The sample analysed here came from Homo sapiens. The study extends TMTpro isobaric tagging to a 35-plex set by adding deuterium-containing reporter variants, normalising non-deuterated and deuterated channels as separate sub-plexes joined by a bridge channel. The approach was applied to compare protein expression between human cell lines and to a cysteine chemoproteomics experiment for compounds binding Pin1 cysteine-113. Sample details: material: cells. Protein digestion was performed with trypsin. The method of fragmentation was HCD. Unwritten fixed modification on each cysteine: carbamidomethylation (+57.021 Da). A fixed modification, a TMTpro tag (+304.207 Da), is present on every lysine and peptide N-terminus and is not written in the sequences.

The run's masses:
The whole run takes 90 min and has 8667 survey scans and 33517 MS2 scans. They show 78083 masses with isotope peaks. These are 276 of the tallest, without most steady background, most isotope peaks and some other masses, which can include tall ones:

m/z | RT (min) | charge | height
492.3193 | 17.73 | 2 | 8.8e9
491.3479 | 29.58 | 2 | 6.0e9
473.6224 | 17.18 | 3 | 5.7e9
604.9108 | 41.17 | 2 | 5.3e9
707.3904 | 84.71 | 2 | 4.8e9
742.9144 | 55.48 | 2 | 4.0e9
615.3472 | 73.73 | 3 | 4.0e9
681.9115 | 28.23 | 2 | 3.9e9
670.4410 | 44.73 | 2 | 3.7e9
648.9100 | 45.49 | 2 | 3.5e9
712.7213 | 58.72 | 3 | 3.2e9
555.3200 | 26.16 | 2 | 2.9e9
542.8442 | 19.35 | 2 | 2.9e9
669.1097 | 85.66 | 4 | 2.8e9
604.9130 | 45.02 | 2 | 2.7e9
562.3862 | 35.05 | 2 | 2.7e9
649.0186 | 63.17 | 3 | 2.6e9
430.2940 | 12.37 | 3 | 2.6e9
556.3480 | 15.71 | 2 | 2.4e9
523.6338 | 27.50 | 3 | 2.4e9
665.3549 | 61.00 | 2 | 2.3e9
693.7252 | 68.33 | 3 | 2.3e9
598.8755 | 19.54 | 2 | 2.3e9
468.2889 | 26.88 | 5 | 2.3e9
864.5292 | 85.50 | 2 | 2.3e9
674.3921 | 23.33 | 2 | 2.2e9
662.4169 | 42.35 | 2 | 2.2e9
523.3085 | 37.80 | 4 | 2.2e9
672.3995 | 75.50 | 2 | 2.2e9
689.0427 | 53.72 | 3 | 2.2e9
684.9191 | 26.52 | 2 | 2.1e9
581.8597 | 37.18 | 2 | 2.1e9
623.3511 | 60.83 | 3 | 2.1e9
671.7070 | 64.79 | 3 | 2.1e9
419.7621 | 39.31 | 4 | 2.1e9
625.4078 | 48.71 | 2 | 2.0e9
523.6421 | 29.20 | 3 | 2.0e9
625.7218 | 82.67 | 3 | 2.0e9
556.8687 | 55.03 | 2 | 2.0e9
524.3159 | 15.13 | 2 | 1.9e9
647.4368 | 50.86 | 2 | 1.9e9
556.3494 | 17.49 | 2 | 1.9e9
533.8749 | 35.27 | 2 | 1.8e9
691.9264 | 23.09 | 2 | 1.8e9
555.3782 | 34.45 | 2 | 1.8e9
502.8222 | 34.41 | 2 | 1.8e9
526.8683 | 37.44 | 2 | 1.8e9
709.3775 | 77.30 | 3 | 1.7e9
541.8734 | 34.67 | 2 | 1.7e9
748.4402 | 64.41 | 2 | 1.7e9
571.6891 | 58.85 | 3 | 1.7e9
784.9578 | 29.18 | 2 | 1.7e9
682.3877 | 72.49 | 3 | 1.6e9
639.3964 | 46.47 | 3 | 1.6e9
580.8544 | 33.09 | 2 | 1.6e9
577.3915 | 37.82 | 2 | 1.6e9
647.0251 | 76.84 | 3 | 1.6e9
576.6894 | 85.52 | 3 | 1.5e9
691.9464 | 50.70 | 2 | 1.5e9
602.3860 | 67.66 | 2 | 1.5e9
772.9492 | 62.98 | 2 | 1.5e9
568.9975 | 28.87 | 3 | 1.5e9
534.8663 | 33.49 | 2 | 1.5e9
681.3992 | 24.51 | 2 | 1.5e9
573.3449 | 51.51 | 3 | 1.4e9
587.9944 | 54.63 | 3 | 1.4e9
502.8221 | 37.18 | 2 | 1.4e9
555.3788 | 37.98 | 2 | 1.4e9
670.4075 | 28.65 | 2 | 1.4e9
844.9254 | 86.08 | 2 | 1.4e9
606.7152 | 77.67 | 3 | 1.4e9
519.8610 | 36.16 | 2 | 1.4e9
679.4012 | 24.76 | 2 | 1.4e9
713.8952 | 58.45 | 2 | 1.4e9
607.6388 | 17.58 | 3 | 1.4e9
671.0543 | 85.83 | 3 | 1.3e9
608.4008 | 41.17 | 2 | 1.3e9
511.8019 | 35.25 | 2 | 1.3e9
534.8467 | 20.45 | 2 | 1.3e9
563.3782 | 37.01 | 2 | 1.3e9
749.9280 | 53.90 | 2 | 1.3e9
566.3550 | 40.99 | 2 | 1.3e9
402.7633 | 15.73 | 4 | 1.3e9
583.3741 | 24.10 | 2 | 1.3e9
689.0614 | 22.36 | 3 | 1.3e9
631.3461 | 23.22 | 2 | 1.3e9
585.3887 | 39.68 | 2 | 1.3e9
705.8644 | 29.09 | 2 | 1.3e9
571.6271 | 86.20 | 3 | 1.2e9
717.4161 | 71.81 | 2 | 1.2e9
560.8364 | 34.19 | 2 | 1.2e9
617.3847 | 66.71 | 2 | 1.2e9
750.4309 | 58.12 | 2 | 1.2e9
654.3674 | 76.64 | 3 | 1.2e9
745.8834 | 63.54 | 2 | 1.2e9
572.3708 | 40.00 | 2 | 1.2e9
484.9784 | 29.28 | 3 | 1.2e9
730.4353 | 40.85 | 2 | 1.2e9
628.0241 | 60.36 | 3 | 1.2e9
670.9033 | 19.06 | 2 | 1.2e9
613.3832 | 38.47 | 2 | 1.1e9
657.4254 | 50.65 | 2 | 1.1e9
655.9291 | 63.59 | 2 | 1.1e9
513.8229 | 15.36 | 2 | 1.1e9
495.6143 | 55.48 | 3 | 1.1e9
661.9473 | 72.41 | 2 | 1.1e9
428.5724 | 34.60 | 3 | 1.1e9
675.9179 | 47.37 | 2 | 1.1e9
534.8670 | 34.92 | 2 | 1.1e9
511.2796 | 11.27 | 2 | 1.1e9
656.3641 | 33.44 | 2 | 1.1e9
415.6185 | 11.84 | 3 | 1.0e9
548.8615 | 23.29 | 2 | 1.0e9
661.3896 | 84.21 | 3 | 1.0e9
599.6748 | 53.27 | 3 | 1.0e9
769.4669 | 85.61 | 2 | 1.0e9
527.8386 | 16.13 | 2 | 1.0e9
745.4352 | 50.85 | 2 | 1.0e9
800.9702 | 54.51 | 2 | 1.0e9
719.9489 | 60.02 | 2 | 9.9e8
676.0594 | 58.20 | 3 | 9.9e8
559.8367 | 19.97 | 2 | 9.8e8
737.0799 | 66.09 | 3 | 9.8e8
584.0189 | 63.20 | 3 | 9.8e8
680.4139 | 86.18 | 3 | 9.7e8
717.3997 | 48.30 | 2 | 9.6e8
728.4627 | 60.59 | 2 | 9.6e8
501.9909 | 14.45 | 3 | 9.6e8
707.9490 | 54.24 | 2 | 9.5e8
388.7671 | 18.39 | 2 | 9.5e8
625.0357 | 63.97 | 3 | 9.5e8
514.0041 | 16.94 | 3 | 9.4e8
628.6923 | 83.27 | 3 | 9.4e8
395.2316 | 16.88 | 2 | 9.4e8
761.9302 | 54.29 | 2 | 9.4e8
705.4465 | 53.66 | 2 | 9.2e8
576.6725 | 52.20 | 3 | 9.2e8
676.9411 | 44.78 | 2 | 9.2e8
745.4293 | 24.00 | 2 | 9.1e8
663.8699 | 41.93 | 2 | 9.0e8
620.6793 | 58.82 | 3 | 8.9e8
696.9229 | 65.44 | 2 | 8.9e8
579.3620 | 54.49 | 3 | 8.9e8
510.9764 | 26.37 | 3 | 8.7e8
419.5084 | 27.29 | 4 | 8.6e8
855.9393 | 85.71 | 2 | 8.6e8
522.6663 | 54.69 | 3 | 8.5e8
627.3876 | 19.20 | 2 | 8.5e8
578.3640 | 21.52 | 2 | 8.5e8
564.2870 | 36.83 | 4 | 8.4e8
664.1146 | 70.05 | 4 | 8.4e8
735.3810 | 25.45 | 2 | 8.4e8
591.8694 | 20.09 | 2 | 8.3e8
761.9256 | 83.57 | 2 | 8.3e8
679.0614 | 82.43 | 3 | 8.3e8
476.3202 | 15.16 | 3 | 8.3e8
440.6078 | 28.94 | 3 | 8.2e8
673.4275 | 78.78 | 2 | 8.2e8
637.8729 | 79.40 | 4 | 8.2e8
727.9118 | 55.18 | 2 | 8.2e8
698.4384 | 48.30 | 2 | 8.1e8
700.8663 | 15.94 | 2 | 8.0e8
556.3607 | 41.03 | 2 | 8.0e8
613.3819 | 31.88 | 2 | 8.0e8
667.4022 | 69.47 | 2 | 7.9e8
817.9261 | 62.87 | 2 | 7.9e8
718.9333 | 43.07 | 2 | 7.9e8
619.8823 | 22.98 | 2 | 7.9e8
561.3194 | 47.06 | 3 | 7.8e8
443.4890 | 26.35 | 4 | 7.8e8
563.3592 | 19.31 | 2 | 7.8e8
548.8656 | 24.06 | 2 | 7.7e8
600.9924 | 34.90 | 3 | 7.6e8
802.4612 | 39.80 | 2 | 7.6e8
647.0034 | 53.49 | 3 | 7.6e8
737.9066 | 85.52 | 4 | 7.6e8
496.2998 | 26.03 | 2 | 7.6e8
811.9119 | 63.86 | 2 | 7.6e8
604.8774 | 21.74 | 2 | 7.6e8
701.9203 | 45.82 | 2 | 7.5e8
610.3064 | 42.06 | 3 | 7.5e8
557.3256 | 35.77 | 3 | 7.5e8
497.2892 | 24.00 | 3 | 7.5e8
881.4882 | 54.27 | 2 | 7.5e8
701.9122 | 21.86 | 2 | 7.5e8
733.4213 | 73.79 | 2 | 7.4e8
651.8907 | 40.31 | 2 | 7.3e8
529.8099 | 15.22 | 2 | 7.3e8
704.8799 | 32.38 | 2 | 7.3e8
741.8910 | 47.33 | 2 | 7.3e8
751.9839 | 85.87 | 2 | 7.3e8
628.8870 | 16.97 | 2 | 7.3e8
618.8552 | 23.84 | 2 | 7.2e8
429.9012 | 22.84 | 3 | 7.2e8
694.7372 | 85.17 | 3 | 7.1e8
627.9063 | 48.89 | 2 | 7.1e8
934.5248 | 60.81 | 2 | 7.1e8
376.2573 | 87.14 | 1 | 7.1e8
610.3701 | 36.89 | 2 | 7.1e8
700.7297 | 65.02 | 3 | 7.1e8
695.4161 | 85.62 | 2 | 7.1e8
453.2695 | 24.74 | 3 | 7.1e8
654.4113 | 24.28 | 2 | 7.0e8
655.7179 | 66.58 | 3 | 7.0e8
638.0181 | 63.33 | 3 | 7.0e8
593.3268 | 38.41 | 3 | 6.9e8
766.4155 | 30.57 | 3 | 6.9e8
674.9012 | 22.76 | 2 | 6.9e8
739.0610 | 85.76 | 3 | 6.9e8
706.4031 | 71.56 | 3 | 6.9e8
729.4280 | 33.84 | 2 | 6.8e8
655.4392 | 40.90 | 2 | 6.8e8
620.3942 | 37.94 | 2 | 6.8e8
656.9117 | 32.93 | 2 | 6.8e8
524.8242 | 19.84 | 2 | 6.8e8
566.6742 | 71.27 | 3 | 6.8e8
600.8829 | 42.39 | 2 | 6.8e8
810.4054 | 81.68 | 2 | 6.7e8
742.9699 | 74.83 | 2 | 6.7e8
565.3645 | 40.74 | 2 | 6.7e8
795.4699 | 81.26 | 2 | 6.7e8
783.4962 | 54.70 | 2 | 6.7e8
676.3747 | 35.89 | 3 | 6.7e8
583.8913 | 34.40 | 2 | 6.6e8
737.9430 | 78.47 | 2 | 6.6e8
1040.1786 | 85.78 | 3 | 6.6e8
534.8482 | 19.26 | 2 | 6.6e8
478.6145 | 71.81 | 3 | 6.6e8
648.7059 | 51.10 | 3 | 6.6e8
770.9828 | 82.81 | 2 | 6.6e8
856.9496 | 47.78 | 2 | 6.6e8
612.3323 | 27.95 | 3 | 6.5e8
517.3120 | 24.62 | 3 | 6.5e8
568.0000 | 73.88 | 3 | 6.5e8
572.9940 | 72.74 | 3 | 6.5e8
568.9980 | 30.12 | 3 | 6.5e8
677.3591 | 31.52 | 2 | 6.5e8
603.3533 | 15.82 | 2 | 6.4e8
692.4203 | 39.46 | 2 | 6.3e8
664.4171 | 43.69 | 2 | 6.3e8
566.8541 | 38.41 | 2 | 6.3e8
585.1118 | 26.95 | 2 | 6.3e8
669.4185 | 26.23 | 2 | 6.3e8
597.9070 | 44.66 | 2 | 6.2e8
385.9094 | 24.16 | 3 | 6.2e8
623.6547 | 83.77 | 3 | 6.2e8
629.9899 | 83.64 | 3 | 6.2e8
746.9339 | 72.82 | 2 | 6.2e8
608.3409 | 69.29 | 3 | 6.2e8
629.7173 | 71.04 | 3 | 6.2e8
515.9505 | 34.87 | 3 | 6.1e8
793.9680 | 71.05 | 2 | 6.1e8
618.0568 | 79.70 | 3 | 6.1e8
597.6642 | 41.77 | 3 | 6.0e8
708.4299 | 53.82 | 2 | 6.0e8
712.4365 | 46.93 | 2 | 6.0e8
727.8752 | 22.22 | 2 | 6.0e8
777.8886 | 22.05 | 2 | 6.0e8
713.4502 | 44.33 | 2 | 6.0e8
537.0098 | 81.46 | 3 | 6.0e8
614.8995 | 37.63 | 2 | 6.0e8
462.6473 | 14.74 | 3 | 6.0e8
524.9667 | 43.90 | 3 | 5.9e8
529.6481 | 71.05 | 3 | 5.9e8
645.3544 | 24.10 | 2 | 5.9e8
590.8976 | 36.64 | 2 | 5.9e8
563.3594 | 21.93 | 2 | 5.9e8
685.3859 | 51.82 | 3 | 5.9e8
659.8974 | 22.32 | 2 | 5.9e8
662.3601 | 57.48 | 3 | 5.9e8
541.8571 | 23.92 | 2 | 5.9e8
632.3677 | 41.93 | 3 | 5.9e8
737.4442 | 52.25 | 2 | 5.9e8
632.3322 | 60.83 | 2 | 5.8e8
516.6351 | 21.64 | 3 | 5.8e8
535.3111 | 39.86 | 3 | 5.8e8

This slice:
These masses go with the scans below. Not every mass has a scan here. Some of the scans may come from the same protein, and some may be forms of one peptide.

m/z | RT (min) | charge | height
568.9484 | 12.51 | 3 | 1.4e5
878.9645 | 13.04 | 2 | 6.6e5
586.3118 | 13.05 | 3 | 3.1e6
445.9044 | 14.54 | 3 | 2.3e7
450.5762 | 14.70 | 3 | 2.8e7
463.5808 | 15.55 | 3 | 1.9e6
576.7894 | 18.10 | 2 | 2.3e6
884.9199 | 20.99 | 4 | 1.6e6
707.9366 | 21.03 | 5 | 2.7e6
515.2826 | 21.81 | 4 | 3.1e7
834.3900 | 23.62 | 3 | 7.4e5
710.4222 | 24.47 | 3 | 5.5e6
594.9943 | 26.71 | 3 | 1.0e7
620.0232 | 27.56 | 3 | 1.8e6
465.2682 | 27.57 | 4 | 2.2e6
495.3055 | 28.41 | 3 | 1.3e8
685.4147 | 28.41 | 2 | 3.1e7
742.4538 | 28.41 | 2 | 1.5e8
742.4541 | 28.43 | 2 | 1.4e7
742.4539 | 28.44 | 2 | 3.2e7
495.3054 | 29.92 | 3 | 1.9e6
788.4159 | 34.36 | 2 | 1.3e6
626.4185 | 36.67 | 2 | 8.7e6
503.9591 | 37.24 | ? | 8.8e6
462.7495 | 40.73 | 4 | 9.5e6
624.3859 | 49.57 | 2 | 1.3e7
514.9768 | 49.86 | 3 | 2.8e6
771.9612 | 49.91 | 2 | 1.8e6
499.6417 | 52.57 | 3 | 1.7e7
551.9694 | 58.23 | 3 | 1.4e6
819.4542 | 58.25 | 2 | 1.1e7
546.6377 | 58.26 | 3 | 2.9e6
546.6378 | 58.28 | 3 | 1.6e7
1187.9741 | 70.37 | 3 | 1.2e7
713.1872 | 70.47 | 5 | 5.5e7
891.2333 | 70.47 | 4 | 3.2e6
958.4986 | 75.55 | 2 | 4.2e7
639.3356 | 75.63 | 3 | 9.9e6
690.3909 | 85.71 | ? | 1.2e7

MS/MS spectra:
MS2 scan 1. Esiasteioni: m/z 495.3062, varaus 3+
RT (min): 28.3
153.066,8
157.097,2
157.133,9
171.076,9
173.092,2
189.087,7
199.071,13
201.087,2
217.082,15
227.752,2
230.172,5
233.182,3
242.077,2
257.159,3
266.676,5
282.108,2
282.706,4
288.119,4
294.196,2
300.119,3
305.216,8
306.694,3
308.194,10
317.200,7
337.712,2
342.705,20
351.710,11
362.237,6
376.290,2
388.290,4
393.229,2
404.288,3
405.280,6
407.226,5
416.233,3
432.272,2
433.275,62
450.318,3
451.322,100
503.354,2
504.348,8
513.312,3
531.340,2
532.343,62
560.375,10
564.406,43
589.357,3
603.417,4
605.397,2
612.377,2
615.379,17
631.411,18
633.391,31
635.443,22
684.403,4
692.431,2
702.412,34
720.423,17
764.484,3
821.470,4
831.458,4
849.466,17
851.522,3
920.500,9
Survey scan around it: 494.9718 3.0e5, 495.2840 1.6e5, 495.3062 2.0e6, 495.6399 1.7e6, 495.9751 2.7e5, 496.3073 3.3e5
Rank 1: GAVTSEALK
Conf.: confident, 99%
Ions assigned:
171.076,int(TS-H2O)
173.092,int(EA-CO)
189.087,int(TS)
199.071,int(SE-H2O)
201.087,int(EA)
217.082,int(SE)
282.706,y_2^2
288.119,int(SEA)
305.216,whole tag
362.237,b_1
405.280,a_2
433.275,b_2
451.322,y_1
504.348,a_3
532.343,b_3
564.406,y_2
605.397,a_4
615.379,b_4-H2O
633.391,b_4
635.443,y_3
692.431,a_5
702.412,b_5-H2O
720.423,b_5
764.484,y_4
821.470,a_6
831.458,b_6-H2O
849.466,b_6
851.522,y_5
920.500,b_7

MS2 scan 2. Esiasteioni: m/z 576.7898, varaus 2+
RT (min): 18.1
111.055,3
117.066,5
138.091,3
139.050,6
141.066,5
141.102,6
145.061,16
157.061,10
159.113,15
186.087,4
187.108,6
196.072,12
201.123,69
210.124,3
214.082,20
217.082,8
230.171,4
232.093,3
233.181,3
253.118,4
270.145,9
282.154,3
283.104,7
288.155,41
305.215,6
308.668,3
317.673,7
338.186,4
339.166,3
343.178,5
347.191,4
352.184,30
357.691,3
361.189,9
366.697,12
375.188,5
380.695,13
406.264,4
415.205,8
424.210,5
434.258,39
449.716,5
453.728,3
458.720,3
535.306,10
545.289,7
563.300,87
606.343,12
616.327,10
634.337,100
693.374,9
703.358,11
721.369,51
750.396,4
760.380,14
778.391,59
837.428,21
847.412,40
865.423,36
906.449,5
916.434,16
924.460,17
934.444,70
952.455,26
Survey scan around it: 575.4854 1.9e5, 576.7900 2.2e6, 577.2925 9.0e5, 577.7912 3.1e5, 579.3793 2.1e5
Rank 1: none found

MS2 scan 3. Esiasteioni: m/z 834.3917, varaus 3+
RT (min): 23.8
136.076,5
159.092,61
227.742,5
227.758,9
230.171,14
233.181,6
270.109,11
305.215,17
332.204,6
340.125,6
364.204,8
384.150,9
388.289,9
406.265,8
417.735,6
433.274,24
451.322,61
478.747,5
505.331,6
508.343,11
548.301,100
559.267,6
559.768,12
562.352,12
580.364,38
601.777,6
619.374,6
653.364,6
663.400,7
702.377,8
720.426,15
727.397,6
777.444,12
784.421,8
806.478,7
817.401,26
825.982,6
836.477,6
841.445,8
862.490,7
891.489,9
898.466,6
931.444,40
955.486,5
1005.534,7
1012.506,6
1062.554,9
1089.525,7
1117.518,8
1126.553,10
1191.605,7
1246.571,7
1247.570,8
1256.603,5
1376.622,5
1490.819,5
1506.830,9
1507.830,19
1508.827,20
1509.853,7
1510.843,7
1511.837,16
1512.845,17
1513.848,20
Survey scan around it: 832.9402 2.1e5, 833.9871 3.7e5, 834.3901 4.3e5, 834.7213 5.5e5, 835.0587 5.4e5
Rank 1: QDPGDNWEEGGGGGGGM(ox)EK
Conf.: confident, 99%
Ions assigned:
159.092,imm W
270.109,int(DPG)
305.215,whole tag
332.204,y_3-CH4SO^2
364.204,y_3^2
384.150,int(PGDN)
433.274,b_1
451.322,y_1
548.301,b_2
562.352,y_2-H2O
580.364,y_2
663.400,y_3-CH4SO
702.377,b_4
720.426,y_4-CH4SO
727.397,y_3
777.444,y_5-CH4SO
784.421,y_4
817.401,b_5
841.445,y_5
891.489,y_7-CH4SO
898.466,y_6
931.444,b_6
955.486,y_7
1005.534,y_9-CH4SO
1012.506,y_8
1062.554,y_10-CH4SO
1089.525,a_7
1117.518,b_7
1126.553,y_10
1246.571,b_8
1247.570,b_8 13C

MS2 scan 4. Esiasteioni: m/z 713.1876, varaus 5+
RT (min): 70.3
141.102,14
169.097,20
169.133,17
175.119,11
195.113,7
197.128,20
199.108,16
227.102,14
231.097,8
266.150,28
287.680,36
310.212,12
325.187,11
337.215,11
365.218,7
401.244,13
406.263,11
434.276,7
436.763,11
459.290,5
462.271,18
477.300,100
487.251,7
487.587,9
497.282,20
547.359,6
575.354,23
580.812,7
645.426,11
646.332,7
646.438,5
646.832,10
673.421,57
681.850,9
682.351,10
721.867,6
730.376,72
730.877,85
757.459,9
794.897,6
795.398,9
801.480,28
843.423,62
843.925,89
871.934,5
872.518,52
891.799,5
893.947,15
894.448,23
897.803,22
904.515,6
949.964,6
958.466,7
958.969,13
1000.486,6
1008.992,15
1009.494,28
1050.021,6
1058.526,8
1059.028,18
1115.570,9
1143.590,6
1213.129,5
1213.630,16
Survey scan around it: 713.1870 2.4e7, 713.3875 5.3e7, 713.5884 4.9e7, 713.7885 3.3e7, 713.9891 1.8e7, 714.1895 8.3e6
Rank 1: TAPVQAPPAPVIVTETPEPAMTSGVYRPPGAR
Conf.: confident, 99%
Ions assigned:
141.102,int(AP-CO)
169.097,int(AP)
169.133,int(PV-CO)
175.119,y_1
195.113,int(PP)
197.128,int(PV)
199.108,int(TP)
227.102,int(PE)
231.097,int(TE)
266.150,int(APP)
310.212,int(PVI)
325.187,int(PVQ)
365.218,int(PAPV)
406.263,b_1
459.290,b_2-H2O
462.271,int(PPAPV)
477.300,b_2
487.251,y_14^3
487.587,y_14^3 13C
497.282,y_5
575.354,int(PPAPVI)
580.812,y_11^2
645.426,a_4
646.332,y_12^2
646.832,y_12^2 13C
673.421,b_4
681.850,y_13^2
682.351,y_13^2 13C
721.867,y_14-NH3^2
730.376,y_14^2
730.877,y_14^2 13C
794.897,y_15^2
795.398,y_15^2 13C
801.480,b_5
843.423,y_16^2
843.925,y_16^2 13C
872.518,b_6
893.947,y_17^2
894.448,y_17^2 13C
949.964,y_18-NH3^2
958.466,y_18^2
958.969,y_18^2 13C
1000.486,y_19-NH3^2
1008.992,y_19^2
1009.494,y_19^2 13C
1050.021,y_20-NH3^2
1058.526,y_20^2
1059.028,y_20^2 13C
1143.590,y_11-NH3
1213.129,y_23^2

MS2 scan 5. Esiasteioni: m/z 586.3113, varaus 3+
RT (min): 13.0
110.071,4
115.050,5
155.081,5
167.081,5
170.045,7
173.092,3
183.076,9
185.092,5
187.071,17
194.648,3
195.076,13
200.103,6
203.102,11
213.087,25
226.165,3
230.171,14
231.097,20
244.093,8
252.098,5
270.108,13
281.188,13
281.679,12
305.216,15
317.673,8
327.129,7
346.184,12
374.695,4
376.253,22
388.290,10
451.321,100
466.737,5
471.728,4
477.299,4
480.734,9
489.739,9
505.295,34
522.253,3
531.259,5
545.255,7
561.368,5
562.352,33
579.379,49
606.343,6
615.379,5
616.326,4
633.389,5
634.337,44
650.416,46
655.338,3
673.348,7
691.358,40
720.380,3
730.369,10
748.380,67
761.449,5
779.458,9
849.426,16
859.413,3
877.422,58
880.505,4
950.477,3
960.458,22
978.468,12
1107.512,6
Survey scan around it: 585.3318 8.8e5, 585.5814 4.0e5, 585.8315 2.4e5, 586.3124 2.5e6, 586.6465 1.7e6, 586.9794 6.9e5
Rank 1: AEEGGETEAQK
Conf.: confident, 99%
Ions assigned:
115.050,int(GG)
187.071,int(EG)
200.103,int(AQ)
203.102,int(ET-CO)
213.087,int(ET-H2O)
226.165,y_1^2
231.097,int(ET)
244.093,int(EGG)
281.679,y_2-NH3^2
305.216,whole tag
376.253,b_1
451.321,y_1
477.299,a_2
505.295,b_2
561.368,y_2-H2O
562.352,y_2-NH3
579.379,y_2
606.343,a_3
616.326,b_3-H2O
633.389,y_3-NH3
634.337,b_3
650.416,y_3
673.348,b_4-H2O
691.358,b_4
720.380,a_5
730.369,b_5-H2O
748.380,b_5
761.449,y_4-H2O
779.458,y_4
849.426,a_6
859.413,b_6-H2O
877.422,b_6
880.505,y_5
950.477,a_7
960.458,b_7-H2O
978.468,b_7
1107.512,b_8

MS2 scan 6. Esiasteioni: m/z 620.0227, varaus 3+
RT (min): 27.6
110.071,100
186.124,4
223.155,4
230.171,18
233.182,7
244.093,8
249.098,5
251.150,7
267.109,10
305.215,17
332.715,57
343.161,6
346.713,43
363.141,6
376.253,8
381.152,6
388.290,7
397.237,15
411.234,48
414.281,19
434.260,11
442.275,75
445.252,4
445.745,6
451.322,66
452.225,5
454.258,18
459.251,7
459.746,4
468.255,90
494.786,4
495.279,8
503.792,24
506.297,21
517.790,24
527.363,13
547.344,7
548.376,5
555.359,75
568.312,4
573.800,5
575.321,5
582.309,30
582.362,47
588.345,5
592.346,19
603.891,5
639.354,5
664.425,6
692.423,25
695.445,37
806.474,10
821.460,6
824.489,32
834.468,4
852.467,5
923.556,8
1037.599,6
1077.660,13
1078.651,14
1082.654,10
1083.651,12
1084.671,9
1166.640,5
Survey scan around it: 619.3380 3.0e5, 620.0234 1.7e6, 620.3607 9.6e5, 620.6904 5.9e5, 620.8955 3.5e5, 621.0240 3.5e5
Rank 1: HLHENVELMK
Conf.: confident, 99%
Ions assigned:
110.071,imm H
223.155,int(LH-CO)
244.093,int(EN)
249.098,int(HE-H2O)
251.150,int(LH)
267.109,int(HE)
305.215,whole tag
343.161,int(ENV)
346.713,b_3^2
363.141,int(HEN-H2O)
381.152,int(HEN)
411.234,b_4^2
414.281,a_1
442.275,b_1
451.322,y_1
459.251,b_5-H2O^2
459.746,b_5-NH3^2
468.255,b_5^2
517.790,b_6^2
527.363,a_2
555.359,b_2
573.800,b_7-NH3^2
582.309,b_7^2
582.362,y_2
664.425,a_3
692.423,b_3
695.445,y_3
806.474,y_4-H2O
821.460,b_4
824.489,y_4
923.556,y_5
1037.599,y_6
1166.640,y_7

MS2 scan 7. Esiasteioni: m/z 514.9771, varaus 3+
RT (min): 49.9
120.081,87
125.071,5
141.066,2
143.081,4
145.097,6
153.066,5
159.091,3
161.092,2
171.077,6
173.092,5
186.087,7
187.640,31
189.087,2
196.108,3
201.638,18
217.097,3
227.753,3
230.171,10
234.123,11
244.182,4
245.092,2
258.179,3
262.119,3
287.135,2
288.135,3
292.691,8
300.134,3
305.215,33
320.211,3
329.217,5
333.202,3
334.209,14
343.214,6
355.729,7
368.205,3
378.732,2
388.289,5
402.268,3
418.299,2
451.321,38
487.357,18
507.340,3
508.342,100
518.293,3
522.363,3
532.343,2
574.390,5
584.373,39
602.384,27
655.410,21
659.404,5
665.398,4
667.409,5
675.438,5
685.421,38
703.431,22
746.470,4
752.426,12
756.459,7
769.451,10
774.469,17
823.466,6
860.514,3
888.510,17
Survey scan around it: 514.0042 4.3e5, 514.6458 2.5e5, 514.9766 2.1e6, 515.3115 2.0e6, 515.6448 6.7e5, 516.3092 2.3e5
Rank 1: PLSTANFGK
Conf.: confident, 99%
Ions assigned:
120.081,imm F
145.097,int(TA-CO)
161.092,int(ST-CO)
171.077,int(ST-H2O)
173.092,int(TA)
186.087,int(AN)
189.087,int(ST)
234.123,int(NF-CO)
262.119,int(NF)
287.135,int(TAN)
305.215,whole tag
402.268,b_1
451.321,y_1
487.357,a_2
508.342,y_2
574.390,a_3
584.373,b_3-H2O
602.384,b_3
655.410,y_3
675.438,a_4
685.421,b_4-H2O
703.431,b_4
746.470,a_5
752.426,y_4-NH3
756.459,b_5-H2O
769.451,y_4
774.469,b_5
823.466,y_5-NH3
860.514,a_6
888.510,b_6

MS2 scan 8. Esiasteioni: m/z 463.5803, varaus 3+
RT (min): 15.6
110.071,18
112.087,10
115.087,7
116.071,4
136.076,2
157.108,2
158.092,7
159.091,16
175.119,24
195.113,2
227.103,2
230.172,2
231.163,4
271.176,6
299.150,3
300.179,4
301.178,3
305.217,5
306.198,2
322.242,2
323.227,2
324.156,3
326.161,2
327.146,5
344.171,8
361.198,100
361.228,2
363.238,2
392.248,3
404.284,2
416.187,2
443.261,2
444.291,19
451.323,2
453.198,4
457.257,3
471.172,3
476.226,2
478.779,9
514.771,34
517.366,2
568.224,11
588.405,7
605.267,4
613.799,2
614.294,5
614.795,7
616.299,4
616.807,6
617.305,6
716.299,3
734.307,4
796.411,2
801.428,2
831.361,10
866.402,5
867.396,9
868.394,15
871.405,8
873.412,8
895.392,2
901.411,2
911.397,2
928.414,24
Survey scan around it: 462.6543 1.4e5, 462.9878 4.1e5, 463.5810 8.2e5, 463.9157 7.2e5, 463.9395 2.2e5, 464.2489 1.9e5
Rank 1: RPPEEDWR
Conf.: confident, 99%
Ions assigned:
112.087,imm R-NH3
157.108,y_1-H2O
158.092,y_1-NH3
159.091,imm W
175.119,y_1
195.113,int(PP)
227.103,int(PE)
231.163,b_1^2
271.176,b_2-NH3^2
305.217,whole tag
324.156,int(PPE)
344.171,y_2-NH3
361.198,y_2
416.187,y_6^2
453.198,int(PPEE)
457.257,b_5^2
471.172,int(PEED)
476.226,y_3
514.771,b_6^2
568.224,int(PPEED)
605.267,y_4
716.299,y_5-H2O
734.307,y_5
831.361,y_6
911.397,y_7-NH3
928.414,y_7

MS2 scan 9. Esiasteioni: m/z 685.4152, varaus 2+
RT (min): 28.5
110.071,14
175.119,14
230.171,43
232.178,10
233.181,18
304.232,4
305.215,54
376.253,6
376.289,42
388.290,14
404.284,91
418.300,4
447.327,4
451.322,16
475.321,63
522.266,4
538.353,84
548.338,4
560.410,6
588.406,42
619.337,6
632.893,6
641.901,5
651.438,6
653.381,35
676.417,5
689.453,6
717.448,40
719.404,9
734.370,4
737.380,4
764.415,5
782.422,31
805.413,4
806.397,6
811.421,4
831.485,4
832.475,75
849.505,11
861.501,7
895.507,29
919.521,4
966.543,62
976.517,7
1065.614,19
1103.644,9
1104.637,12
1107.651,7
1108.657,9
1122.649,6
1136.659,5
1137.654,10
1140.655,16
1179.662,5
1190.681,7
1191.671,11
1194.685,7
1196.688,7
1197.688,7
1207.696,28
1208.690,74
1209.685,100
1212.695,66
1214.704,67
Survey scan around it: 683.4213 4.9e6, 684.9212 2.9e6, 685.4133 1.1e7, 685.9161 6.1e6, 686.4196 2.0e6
Rank 1: VALEDKS
Conf.: confident, 98%
Ions assigned:
305.215,whole tag
376.289,a_1
404.284,b_1
447.327,a_2
475.321,b_2
538.353,y_2
548.338,int(DK)
560.410,a_3
588.406,b_3
632.893,b_6^2
653.381,y_3
689.453,a_4
717.448,b_4
764.415,y_4-H2O
782.422,y_4
832.475,b_5
895.507,y_5
966.543,y_6

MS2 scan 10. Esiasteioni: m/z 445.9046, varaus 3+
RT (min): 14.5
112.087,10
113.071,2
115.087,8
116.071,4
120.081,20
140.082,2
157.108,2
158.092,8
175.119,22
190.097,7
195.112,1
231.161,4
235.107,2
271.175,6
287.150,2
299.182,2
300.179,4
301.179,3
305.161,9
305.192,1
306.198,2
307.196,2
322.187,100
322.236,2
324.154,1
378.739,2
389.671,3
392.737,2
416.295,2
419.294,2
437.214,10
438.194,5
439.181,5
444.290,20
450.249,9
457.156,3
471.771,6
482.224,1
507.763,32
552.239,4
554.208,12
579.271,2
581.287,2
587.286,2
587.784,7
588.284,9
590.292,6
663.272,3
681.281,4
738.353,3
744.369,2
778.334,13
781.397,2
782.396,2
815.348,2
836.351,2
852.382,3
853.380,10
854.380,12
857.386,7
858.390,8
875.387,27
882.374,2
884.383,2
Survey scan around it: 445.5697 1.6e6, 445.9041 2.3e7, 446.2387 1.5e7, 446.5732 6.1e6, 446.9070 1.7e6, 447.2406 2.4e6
Rank 1: RPPEDDFR
Conf.: confident, 99%
Ions assigned:
112.087,imm R-NH3
120.081,imm F
157.108,y_1-H2O
158.092,y_1-NH3
175.119,y_1
195.112,int(PP)
231.161,b_1^2
271.175,b_2-NH3^2
305.161,y_2-NH3
322.187,y_2
324.154,int(PPE)
389.671,y_6^2
392.737,b_4^2
437.214,y_3
438.194,y_7^2
439.181,int(PPED)
450.249,b_5^2
457.156,int(PEDD)
507.763,b_6^2
552.239,y_4
554.208,int(PPEDD)
663.272,y_5-H2O
681.281,y_5
778.334,y_6
857.386,y_7-H2O
858.390,y_7-H2O 13C
875.387,y_7

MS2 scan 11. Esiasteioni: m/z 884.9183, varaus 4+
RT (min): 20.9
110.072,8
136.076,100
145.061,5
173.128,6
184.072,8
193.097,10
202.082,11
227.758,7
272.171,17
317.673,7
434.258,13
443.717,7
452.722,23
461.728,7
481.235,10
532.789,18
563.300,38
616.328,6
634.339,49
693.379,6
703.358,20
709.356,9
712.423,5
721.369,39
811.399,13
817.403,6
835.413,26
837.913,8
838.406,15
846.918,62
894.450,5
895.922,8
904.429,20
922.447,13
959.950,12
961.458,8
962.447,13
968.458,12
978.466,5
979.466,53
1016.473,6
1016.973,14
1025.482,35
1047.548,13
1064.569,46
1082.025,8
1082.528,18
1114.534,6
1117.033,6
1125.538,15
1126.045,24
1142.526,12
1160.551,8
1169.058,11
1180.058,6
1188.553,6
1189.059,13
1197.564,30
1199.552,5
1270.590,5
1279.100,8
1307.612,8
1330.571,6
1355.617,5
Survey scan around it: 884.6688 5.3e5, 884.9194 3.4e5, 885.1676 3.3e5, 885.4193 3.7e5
Rank 1: EEASNSGYGSSINQDAGFHTN(deam)GTGHGNLRPR picked at isotope +1
Conf.: probable, 90%
Ions assigned:
110.072,imm H
136.076,imm Y
145.061,int(SG)
184.072,int(SN-H2O)
202.082,int(SN)
272.171,y_2
434.258,b_1
532.789,y_10^2
563.300,b_2
616.328,b_3-H2O
634.339,b_3
703.358,b_4-H2O
709.356,y_13^2
712.423,y_6
721.369,b_4
811.399,y_15^2
817.403,b_5-H2O
835.413,b_5
837.913,y_16-H2O^2
838.406,y_16-NH3^2
846.918,y_16^2
894.450,a_6
895.922,y_17-NH3^2
904.429,y_17^2
922.447,b_6
959.950,y_18-NH3^2
961.458,b_7-H2O
962.447,b_7-NH3
968.458,y_18^2
979.466,b_7
1016.473,y_19-H2O^2
1016.973,y_19-NH3^2
1025.482,y_19^2
1047.548,y_10-NH3
1064.569,y_10
1082.025,y_20^2
1082.528,y_20^2 13C
1114.534,a_8
1117.033,y_21-NH3^2
1125.538,y_21^2
1126.045,y_21^2 13C
1142.526,b_8
1160.551,y_22-NH3^2
1169.058,y_22^2
1188.553,y_23-H2O^2
1189.059,y_23-NH3^2
1197.564,y_23^2
1199.552,b_9
1270.590,y_24-NH3^2
1279.100,y_24^2
1307.612,y_25^2
1355.617,b_11-H2O

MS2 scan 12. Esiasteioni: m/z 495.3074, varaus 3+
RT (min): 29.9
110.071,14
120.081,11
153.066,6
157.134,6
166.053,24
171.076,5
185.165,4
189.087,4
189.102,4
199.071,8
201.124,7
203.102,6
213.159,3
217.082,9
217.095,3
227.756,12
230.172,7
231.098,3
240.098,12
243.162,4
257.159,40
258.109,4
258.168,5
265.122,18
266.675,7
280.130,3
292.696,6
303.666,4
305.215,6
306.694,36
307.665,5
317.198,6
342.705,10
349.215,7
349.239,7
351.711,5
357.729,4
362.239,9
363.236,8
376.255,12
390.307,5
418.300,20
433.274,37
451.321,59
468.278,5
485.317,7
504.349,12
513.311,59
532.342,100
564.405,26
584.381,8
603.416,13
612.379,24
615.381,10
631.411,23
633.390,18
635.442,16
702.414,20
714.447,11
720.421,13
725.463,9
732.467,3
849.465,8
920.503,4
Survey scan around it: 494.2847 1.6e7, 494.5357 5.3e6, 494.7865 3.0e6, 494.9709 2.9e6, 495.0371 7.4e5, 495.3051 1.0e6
Same precursor as scan 1, but 2 min later. The peaks in common include that scan's b_3, b_4, b_5, b_6, b_7, y_1, y_2 and y_3.
Rank 1: GAVTSEALK
Conf.: probable, 90%
Ions assigned:
305.215,whole tag
362.239,b_1
433.274,b_2
451.321,y_1
504.349,a_3
532.342,b_3
564.405,y_2
615.381,b_4-H2O
633.390,b_4
635.442,y_3
702.414,b_5-H2O
720.421,b_5
849.465,b_6
920.503,b_7

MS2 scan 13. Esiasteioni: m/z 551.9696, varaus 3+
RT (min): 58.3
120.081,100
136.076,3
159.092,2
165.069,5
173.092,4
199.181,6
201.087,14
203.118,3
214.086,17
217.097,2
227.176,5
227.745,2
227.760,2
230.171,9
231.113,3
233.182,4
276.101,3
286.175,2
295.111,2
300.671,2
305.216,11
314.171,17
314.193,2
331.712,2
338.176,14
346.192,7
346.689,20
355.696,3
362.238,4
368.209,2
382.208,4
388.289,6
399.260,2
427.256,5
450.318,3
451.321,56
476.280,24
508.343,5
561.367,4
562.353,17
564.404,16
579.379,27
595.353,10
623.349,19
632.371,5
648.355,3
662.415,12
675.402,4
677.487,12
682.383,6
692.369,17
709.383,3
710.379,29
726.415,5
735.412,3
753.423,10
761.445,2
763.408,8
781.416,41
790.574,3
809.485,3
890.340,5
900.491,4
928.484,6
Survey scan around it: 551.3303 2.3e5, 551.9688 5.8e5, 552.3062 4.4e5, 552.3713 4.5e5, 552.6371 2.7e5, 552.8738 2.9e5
Rank 1: GNFSAFM(ox)QK
Conf.: confident, 99%
Ions assigned:
120.081,imm F
276.101,int(M(ox)Q)
295.111,int(FM(ox))
305.216,whole tag
362.238,b_1
451.321,y_1
476.280,b_2
561.367,y_2-H2O
562.353,y_2-NH3
579.379,y_2
595.353,a_3
623.349,b_3
662.415,y_3-CH4SO
682.383,a_4
692.369,b_4-H2O
709.383,y_3-NH3
710.379,b_4
726.415,y_3
753.423,a_5
763.408,b_5-H2O
781.416,b_5
809.485,y_4-CH4SO
900.491,a_6
928.484,b_6

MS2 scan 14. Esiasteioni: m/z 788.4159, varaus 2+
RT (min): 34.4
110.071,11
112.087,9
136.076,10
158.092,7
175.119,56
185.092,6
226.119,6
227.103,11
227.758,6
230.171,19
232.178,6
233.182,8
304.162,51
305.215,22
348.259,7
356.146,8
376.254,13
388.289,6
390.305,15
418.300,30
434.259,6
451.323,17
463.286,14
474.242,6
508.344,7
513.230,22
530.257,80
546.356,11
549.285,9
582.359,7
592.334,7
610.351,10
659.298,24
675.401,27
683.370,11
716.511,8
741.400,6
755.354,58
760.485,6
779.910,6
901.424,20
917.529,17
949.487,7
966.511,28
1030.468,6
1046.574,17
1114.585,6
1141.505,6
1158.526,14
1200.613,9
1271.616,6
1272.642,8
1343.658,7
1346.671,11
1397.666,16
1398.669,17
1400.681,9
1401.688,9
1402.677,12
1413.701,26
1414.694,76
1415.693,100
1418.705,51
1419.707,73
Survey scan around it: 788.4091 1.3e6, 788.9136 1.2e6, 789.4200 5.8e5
Rank 1: IQELEEPEER
Conf.: confident, 99%
Ions assigned:
112.087,imm R-NH3
158.092,y_1-NH3
175.119,y_1
304.162,y_2
305.215,whole tag
356.146,int(EEP)
390.305,a_1
418.300,b_1
513.230,y_4-NH3
530.257,y_4
546.356,b_2
659.298,y_5
675.401,b_3
901.424,y_7
917.529,b_5
1030.468,y_8
1046.574,b_6
1141.505,y_9-NH3
1158.526,y_9
1401.688,b_9

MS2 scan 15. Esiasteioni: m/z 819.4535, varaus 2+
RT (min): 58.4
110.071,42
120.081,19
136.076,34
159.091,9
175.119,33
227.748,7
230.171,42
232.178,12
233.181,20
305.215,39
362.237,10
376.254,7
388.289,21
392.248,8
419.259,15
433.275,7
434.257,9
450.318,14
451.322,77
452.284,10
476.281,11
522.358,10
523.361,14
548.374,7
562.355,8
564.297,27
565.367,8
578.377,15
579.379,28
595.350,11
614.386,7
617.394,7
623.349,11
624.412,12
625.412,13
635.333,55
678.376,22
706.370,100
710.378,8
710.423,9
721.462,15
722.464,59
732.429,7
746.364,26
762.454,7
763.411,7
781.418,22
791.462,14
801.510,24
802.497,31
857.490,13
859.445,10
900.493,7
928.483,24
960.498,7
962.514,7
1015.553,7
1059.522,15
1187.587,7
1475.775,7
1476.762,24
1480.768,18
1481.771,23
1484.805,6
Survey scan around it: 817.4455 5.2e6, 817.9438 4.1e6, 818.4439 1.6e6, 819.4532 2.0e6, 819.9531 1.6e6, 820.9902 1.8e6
Relative to scan 13, this peptide measures about 15.99 Da lighter. Recurring here: scan 13's b_1, b_2, b_3, b_4, b_5, b_6, y_1 and y_2. Moved by the same mass: scan 13's y_3 to 710.423.
Rank 1: GNFSAFMQK
Conf.: confident, 99%
Ions assigned:
120.081,imm F
305.215,whole tag
362.237,b_1
451.322,y_1
476.281,b_2
562.355,y_2-NH3
579.379,y_2
595.350,a_3
623.349,b_3
710.378,b_4
710.423,y_3
763.411,b_5-H2O
781.418,b_5
857.490,y_4
900.493,a_6
928.483,b_6
1015.553,y_6
1059.522,b_7
1187.587,b_8

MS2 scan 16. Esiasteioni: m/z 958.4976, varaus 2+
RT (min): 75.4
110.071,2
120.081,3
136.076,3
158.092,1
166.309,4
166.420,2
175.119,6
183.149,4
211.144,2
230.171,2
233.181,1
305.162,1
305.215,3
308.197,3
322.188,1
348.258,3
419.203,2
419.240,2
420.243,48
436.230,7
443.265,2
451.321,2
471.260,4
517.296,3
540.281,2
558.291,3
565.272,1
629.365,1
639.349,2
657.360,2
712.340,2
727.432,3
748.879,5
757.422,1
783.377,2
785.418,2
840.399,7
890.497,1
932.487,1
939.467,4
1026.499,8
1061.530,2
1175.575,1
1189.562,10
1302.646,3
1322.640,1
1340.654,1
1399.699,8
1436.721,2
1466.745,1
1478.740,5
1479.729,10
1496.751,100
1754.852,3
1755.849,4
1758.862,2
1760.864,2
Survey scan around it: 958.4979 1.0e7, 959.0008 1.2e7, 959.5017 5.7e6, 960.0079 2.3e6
Rank 1: DPPIYSVGAFENFR
Conf.: confident, 99%
Ions assigned:
120.081,imm F
136.076,imm Y
158.092,y_1-NH3
175.119,y_1
183.149,int(PI-CO)
211.144,int(PI)
305.162,y_2-NH3
305.215,whole tag
308.197,int(PPI)
322.188,y_2
419.203,y_3-NH3
420.243,b_1
436.230,y_3
471.260,int(PPIY)
517.296,b_2
558.291,int(PPIYS)
565.272,y_4
657.360,int(PPIYSV)
712.340,y_5
727.432,b_4
748.879,y_13^2
783.377,y_6
840.399,y_7
890.497,b_5
939.467,y_8
1026.499,y_9
1189.562,y_10
1302.646,y_11
1399.699,y_12
1478.740,y_13-H2O
1479.729,y_13-NH3
1496.751,y_13

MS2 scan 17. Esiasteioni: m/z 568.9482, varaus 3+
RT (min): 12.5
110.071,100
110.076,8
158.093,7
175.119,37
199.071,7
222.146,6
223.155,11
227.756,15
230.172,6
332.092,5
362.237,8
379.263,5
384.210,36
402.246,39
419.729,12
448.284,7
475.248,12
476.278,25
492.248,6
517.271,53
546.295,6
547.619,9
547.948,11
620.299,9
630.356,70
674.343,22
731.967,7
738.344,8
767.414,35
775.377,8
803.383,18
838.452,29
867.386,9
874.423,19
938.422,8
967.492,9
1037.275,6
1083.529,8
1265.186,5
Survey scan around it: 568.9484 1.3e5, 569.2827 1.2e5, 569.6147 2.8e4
Rank 1: GNM(ox)DEAHIDQVR
Conf.: confident, 99%
Ions assigned:
110.071,imm H
158.093,y_1-NH3
175.119,y_1
362.237,b_1
384.210,y_6^2
402.246,y_3
419.729,y_7^2
448.284,a_2
475.248,y_8-H2O^2
476.278,b_2
517.271,y_4
547.619,precursor-CH4SO^3
547.948,precursor-CH4SO^3 13C
630.356,y_5
674.343,b_4-CH4SO
738.344,b_4
767.414,y_6
803.383,b_5-CH4SO
838.452,y_7
867.386,b_5
874.423,b_6-CH4SO
938.422,b_6
967.492,y_8

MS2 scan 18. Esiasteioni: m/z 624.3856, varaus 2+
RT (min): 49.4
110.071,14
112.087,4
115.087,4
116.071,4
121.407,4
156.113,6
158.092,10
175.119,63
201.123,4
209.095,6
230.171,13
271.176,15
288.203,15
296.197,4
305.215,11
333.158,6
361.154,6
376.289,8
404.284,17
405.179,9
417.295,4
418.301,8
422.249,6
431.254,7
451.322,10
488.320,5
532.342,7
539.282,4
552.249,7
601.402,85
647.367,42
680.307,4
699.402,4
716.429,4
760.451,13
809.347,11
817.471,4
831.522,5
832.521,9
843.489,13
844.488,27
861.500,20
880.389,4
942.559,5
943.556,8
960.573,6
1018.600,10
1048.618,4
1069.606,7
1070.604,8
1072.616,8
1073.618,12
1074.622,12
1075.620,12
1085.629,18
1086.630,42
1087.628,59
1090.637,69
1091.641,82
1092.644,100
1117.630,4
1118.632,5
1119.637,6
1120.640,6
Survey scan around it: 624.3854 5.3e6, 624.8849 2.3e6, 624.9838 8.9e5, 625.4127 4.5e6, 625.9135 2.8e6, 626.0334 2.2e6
Rank 1: VGADITVLR
Conf.: confident, 99%
Ions assigned:
112.087,imm R-NH3
158.092,y_1-NH3
175.119,y_1
271.176,y_2-NH3
288.203,y_2
305.215,whole tag
376.289,a_1
404.284,b_1
488.320,y_4
532.342,b_3
601.402,y_5
647.367,b_4
699.402,y_6-NH3
716.429,y_6
760.451,b_5
843.489,b_6-H2O
844.488,y_8
861.500,b_6
942.559,b_7-H2O
960.573,b_7

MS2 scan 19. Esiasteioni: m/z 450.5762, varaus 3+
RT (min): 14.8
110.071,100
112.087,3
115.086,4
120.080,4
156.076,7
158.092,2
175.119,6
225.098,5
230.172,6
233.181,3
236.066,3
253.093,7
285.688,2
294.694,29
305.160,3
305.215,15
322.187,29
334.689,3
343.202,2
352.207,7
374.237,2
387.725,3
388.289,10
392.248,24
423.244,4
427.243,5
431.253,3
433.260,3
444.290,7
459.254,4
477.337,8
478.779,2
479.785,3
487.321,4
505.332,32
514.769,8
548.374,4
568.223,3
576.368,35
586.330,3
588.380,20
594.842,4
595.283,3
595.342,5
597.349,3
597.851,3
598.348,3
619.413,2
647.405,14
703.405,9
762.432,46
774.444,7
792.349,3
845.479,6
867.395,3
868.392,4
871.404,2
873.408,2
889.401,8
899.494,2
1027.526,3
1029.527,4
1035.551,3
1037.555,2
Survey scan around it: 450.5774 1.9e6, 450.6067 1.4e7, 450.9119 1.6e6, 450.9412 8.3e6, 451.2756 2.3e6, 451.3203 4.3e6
Rank 1: RPPEEDFR
Conf.: probable, 90%
Ions assigned:
112.087,imm R-NH3
120.080,imm F
158.092,y_1-NH3
175.119,y_1
305.160,y_2-NH3
305.215,whole tag
322.187,y_2
514.769,b_6^2
792.349,y_6
889.401,y_7

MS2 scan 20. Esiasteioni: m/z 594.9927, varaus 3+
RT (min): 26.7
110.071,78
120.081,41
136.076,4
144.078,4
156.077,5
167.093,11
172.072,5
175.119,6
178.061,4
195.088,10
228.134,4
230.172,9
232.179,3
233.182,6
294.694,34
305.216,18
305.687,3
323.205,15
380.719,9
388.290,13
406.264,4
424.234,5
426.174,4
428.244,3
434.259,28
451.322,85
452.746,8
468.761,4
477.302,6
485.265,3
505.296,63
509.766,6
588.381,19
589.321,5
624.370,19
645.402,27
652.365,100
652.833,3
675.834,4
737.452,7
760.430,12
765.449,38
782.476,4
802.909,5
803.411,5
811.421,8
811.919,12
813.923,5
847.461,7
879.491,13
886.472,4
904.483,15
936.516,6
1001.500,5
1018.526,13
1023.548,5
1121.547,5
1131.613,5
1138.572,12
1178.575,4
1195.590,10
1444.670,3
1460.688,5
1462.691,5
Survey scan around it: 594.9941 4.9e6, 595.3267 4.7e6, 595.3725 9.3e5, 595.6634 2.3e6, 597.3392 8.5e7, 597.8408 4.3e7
Rank 1: EAFLNGSDGHK
Conf.: confident, 99%
Ions assigned:
110.071,imm H
120.081,imm F
144.078,int(NG-CO)
167.093,int(GH-CO)
172.072,int(NG)
195.088,int(GH)
228.134,int(LN)
294.694,y_2^2
305.216,whole tag
323.205,y_3^2
380.719,y_4^2
406.264,a_1
424.234,y_5^2
434.259,b_1
451.322,y_1
452.746,y_6^2
477.302,a_2
505.296,b_2
509.766,y_7^2
588.381,y_2
589.321,precursor-NH3^3
624.370,a_3
645.402,y_3
652.365,b_3
737.452,a_4
760.430,y_4
765.449,b_4
847.461,y_5
879.491,b_5
886.472,y_6-H2O
904.483,y_6
936.516,b_6
1001.500,y_7-NH3
1018.526,y_7
1023.548,b_7
1121.547,b_8-NH3
1131.613,y_8
1138.572,b_8
1178.575,b_9-NH3
1195.590,b_9

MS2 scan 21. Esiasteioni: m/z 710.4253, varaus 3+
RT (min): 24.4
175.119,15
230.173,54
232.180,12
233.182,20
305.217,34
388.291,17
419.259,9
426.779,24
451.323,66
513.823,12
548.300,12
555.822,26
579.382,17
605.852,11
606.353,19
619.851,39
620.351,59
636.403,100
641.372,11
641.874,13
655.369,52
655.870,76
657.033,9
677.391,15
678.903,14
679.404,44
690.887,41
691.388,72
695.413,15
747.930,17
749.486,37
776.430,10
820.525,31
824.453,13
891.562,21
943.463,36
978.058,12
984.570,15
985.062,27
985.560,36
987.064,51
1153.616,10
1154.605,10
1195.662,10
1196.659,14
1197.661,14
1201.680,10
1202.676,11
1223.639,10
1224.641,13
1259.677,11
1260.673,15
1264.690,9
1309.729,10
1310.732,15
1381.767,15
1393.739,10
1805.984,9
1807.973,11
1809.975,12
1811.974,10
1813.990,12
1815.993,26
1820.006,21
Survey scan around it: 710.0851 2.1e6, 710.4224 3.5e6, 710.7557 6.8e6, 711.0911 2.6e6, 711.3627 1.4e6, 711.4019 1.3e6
Rank 1: KDEEQAALGQK
Conf.: probable, 90%
Ions assigned:
305.217,whole tag
426.779,b_2^2
451.323,y_1
555.822,b_4^2
579.382,y_2
619.851,b_5^2
620.351,b_5^2 13C
636.403,y_3
655.369,b_6^2
655.870,b_6^2 13C
690.887,b_7^2
749.486,y_4
820.525,y_5
891.562,y_6
1260.673,y_9-NH3
1309.729,b_6
1310.732,b_6 13C

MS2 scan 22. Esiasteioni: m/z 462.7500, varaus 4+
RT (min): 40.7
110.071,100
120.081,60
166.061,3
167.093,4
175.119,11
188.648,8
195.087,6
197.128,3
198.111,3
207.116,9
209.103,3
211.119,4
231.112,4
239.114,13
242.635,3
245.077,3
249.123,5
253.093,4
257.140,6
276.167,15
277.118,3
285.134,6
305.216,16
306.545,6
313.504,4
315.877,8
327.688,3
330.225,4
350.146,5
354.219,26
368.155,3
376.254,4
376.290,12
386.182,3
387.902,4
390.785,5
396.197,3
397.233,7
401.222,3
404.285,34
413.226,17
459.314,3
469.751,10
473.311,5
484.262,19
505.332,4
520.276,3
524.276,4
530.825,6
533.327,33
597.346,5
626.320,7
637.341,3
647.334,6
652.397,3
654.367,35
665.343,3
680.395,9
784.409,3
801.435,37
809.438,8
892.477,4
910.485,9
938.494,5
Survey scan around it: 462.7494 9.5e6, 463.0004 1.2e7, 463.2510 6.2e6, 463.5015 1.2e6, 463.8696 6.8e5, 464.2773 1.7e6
Rank 1: VEFETHFGIAHTR
Conf.: confident, 99%
Ions assigned:
110.071,imm H
120.081,imm F
175.119,y_1
198.111,y_3-H2O^2
207.116,y_3^2
209.103,int(AH)
211.119,int(TH-CO)
239.114,int(TH)
242.635,y_4^2
249.123,int(EF-CO)
257.140,int(HF-CO)
276.167,y_2
277.118,int(EF)
285.134,int(HF)
305.216,whole tag
313.504,y_8^3
327.688,y_6^2
350.146,int(ETH-H2O)
368.155,int(ETH)
376.290,a_1
386.182,int(THF)
396.197,y_3-NH3
401.222,y_7^2
404.285,b_1
413.226,y_3
469.751,y_8^2
484.262,y_4
505.332,a_2
520.276,y_9^2
524.276,b_6^2
533.327,b_2
597.346,y_5
626.320,b_8^2
637.341,y_6-NH3
652.397,a_3
654.367,y_6
680.395,b_3
784.409,y_7-NH3
801.435,y_7
809.438,b_4
892.477,b_5-H2O
910.485,b_5
938.494,y_8

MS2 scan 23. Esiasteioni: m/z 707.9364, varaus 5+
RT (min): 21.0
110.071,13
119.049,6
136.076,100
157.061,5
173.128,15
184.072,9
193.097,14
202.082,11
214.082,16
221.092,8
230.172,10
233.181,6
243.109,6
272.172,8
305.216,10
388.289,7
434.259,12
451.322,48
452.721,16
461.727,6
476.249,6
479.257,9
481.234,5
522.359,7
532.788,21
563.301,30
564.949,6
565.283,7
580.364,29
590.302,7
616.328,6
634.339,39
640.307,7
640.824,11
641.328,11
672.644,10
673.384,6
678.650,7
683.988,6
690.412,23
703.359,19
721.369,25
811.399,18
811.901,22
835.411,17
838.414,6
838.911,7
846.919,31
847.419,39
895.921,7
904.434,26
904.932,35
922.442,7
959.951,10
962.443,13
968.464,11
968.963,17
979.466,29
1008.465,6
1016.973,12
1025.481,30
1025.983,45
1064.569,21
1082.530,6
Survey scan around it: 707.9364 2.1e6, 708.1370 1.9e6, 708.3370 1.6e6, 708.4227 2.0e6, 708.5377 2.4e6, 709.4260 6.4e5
Rank 1: EEASNSGYGSSINQDAGFHTN(deam)GTGHGNLRPR
Conf.: confident, 99%
Ions assigned:
110.071,imm H
136.076,imm Y
184.072,int(SN-H2O)
193.097,int(GY-CO)
202.082,int(SN)
221.092,int(GY)
243.109,int(NQ)
272.172,y_2
305.216,whole tag
434.259,b_1
532.788,y_10^2
563.301,b_2
564.949,y_16^3
565.283,y_16^3 13C
590.302,y_11^2
616.328,b_3-H2O
634.339,b_3
640.824,y_12^2
641.328,y_12^2 13C
683.988,y_19^3
703.359,b_4-H2O
721.369,b_4
811.399,y_15^2
811.901,y_15^2 13C
835.411,b_5
838.414,y_16-NH3^2
838.911,y_16-NH3^2 13C
846.919,y_16^2
847.419,y_16^2 13C
895.921,y_17-NH3^2
904.434,y_17^2
904.932,y_17^2 13C
922.442,b_6
959.951,y_18-NH3^2
962.443,b_7-NH3
968.464,y_18^2
968.963,y_18^2 13C
979.466,b_7
1016.973,y_19-NH3^2
1025.481,y_19^2
1025.983,y_19^2 13C
1064.569,y_10

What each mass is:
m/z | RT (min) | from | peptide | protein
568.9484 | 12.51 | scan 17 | GNM(ox)DEAHIDQVR | KNOP1
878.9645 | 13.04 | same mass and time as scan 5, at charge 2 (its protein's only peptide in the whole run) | AEEGGETEAQK | SH3BGR (rests on one peptide)
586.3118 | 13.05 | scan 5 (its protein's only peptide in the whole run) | AEEGGETEAQK | SH3BGR (rests on one peptide)
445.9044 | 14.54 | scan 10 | RPPEDDFR | RBM12B
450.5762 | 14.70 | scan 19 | RPPEEDFR | RBM12B
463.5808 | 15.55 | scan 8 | RPPEEDWR | RBM12B
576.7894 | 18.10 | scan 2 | unknown | -
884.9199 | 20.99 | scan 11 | EEASNSGYGSSINQDAGFHTN(deam)GTGHGNLRPR picked at isotope +1 | RBM12B
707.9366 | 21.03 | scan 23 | EEASNSGYGSSINQDAGFHTN(deam)GTGHGNLRPR | RBM12B
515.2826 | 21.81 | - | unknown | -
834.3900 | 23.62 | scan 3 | QDPGDNWEEGGGGGGGM(ox)EK | CDV3
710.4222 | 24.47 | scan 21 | KDEEQAALGQK | KNOP1
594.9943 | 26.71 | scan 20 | EAFLNGSDGHK | CADM4
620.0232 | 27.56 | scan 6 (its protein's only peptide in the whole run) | HLHENVELMK | AP4E1 (rests on one peptide)
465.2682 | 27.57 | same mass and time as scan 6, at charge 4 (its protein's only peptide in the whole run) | HLHENVELMK | AP4E1 (rests on one peptide)
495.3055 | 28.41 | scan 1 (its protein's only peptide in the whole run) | GAVTSEALK | MRPL54 (rests on one peptide)
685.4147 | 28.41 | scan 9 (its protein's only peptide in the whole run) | VALEDKS | DDX52 (rests on one peptide)
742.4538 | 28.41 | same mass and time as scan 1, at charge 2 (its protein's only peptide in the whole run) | GAVTSEALK | MRPL54 (rests on one peptide)
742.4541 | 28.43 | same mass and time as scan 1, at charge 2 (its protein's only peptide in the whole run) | GAVTSEALK | MRPL54 (rests on one peptide)
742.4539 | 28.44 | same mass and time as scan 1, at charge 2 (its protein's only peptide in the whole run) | GAVTSEALK | MRPL54 (rests on one peptide)
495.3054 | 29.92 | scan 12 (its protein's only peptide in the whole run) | GAVTSEALK | MRPL54 (rests on one peptide)
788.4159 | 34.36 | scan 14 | IQELEEPEER | CES2
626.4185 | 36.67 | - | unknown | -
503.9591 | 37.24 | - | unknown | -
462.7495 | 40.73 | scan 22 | VEFETHFGIAHTR | GFPT2
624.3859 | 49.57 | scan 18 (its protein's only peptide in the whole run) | VGADITVLR | GTPBP2 (rests on one peptide)
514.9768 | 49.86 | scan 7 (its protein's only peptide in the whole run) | PLSTANFGK | RFX5 (rests on one peptide)
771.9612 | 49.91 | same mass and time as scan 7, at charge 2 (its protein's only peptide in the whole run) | PLSTANFGK | RFX5 (rests on one peptide)
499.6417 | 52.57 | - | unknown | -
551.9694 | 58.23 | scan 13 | GNFSAFM(ox)QK | GFPT2
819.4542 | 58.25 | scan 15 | GNFSAFMQK | GFPT2
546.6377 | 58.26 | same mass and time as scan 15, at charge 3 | GNFSAFMQK | GFPT2
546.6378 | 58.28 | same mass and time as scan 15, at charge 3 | GNFSAFMQK | GFPT2
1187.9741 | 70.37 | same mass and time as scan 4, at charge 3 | TAPVQAPPAPVIVTETPEPAMTSGVYRPPGAR | CDV3
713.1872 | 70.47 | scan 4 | TAPVQAPPAPVIVTETPEPAMTSGVYRPPGAR | CDV3
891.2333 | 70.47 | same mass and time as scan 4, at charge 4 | TAPVQAPPAPVIVTETPEPAMTSGVYRPPGAR | CDV3
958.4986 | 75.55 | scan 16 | DPPIYSVGAFENFR | RBM12B
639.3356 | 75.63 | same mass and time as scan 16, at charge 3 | DPPIYSVGAFENFR | RBM12B
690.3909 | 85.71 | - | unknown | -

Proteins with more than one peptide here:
- Scans 3 and 4: 2 peptides of Protein CDV3 homolog (CDV3, Q9UKY7). These scans cover residues 118-136 and 144-175 of its 258 residues.
- Scans 8, 10, 11, 16, 19 and 23: 5 peptides of RNA-binding protein 12B (RBM12B, Q8IXT5). These scans cover residues 115-145, 515-528, 605-612 and 669-684 of its 1001 residues.
- Scans 13, 15 and 22: 2 peptides of Glutamine--fructose-6-phosphate aminotransferase [isomerizing] 2 (GFPT2, O94808). These scans cover residues 80-92 and 320-328 of its 682 residues.
- Scans 17 and 21: 2 peptides of Lysine-rich nucleolar protein 1 (KNOP1, Q1ED39). These scans cover residues 189-199 and 320-331 of its 458 residues.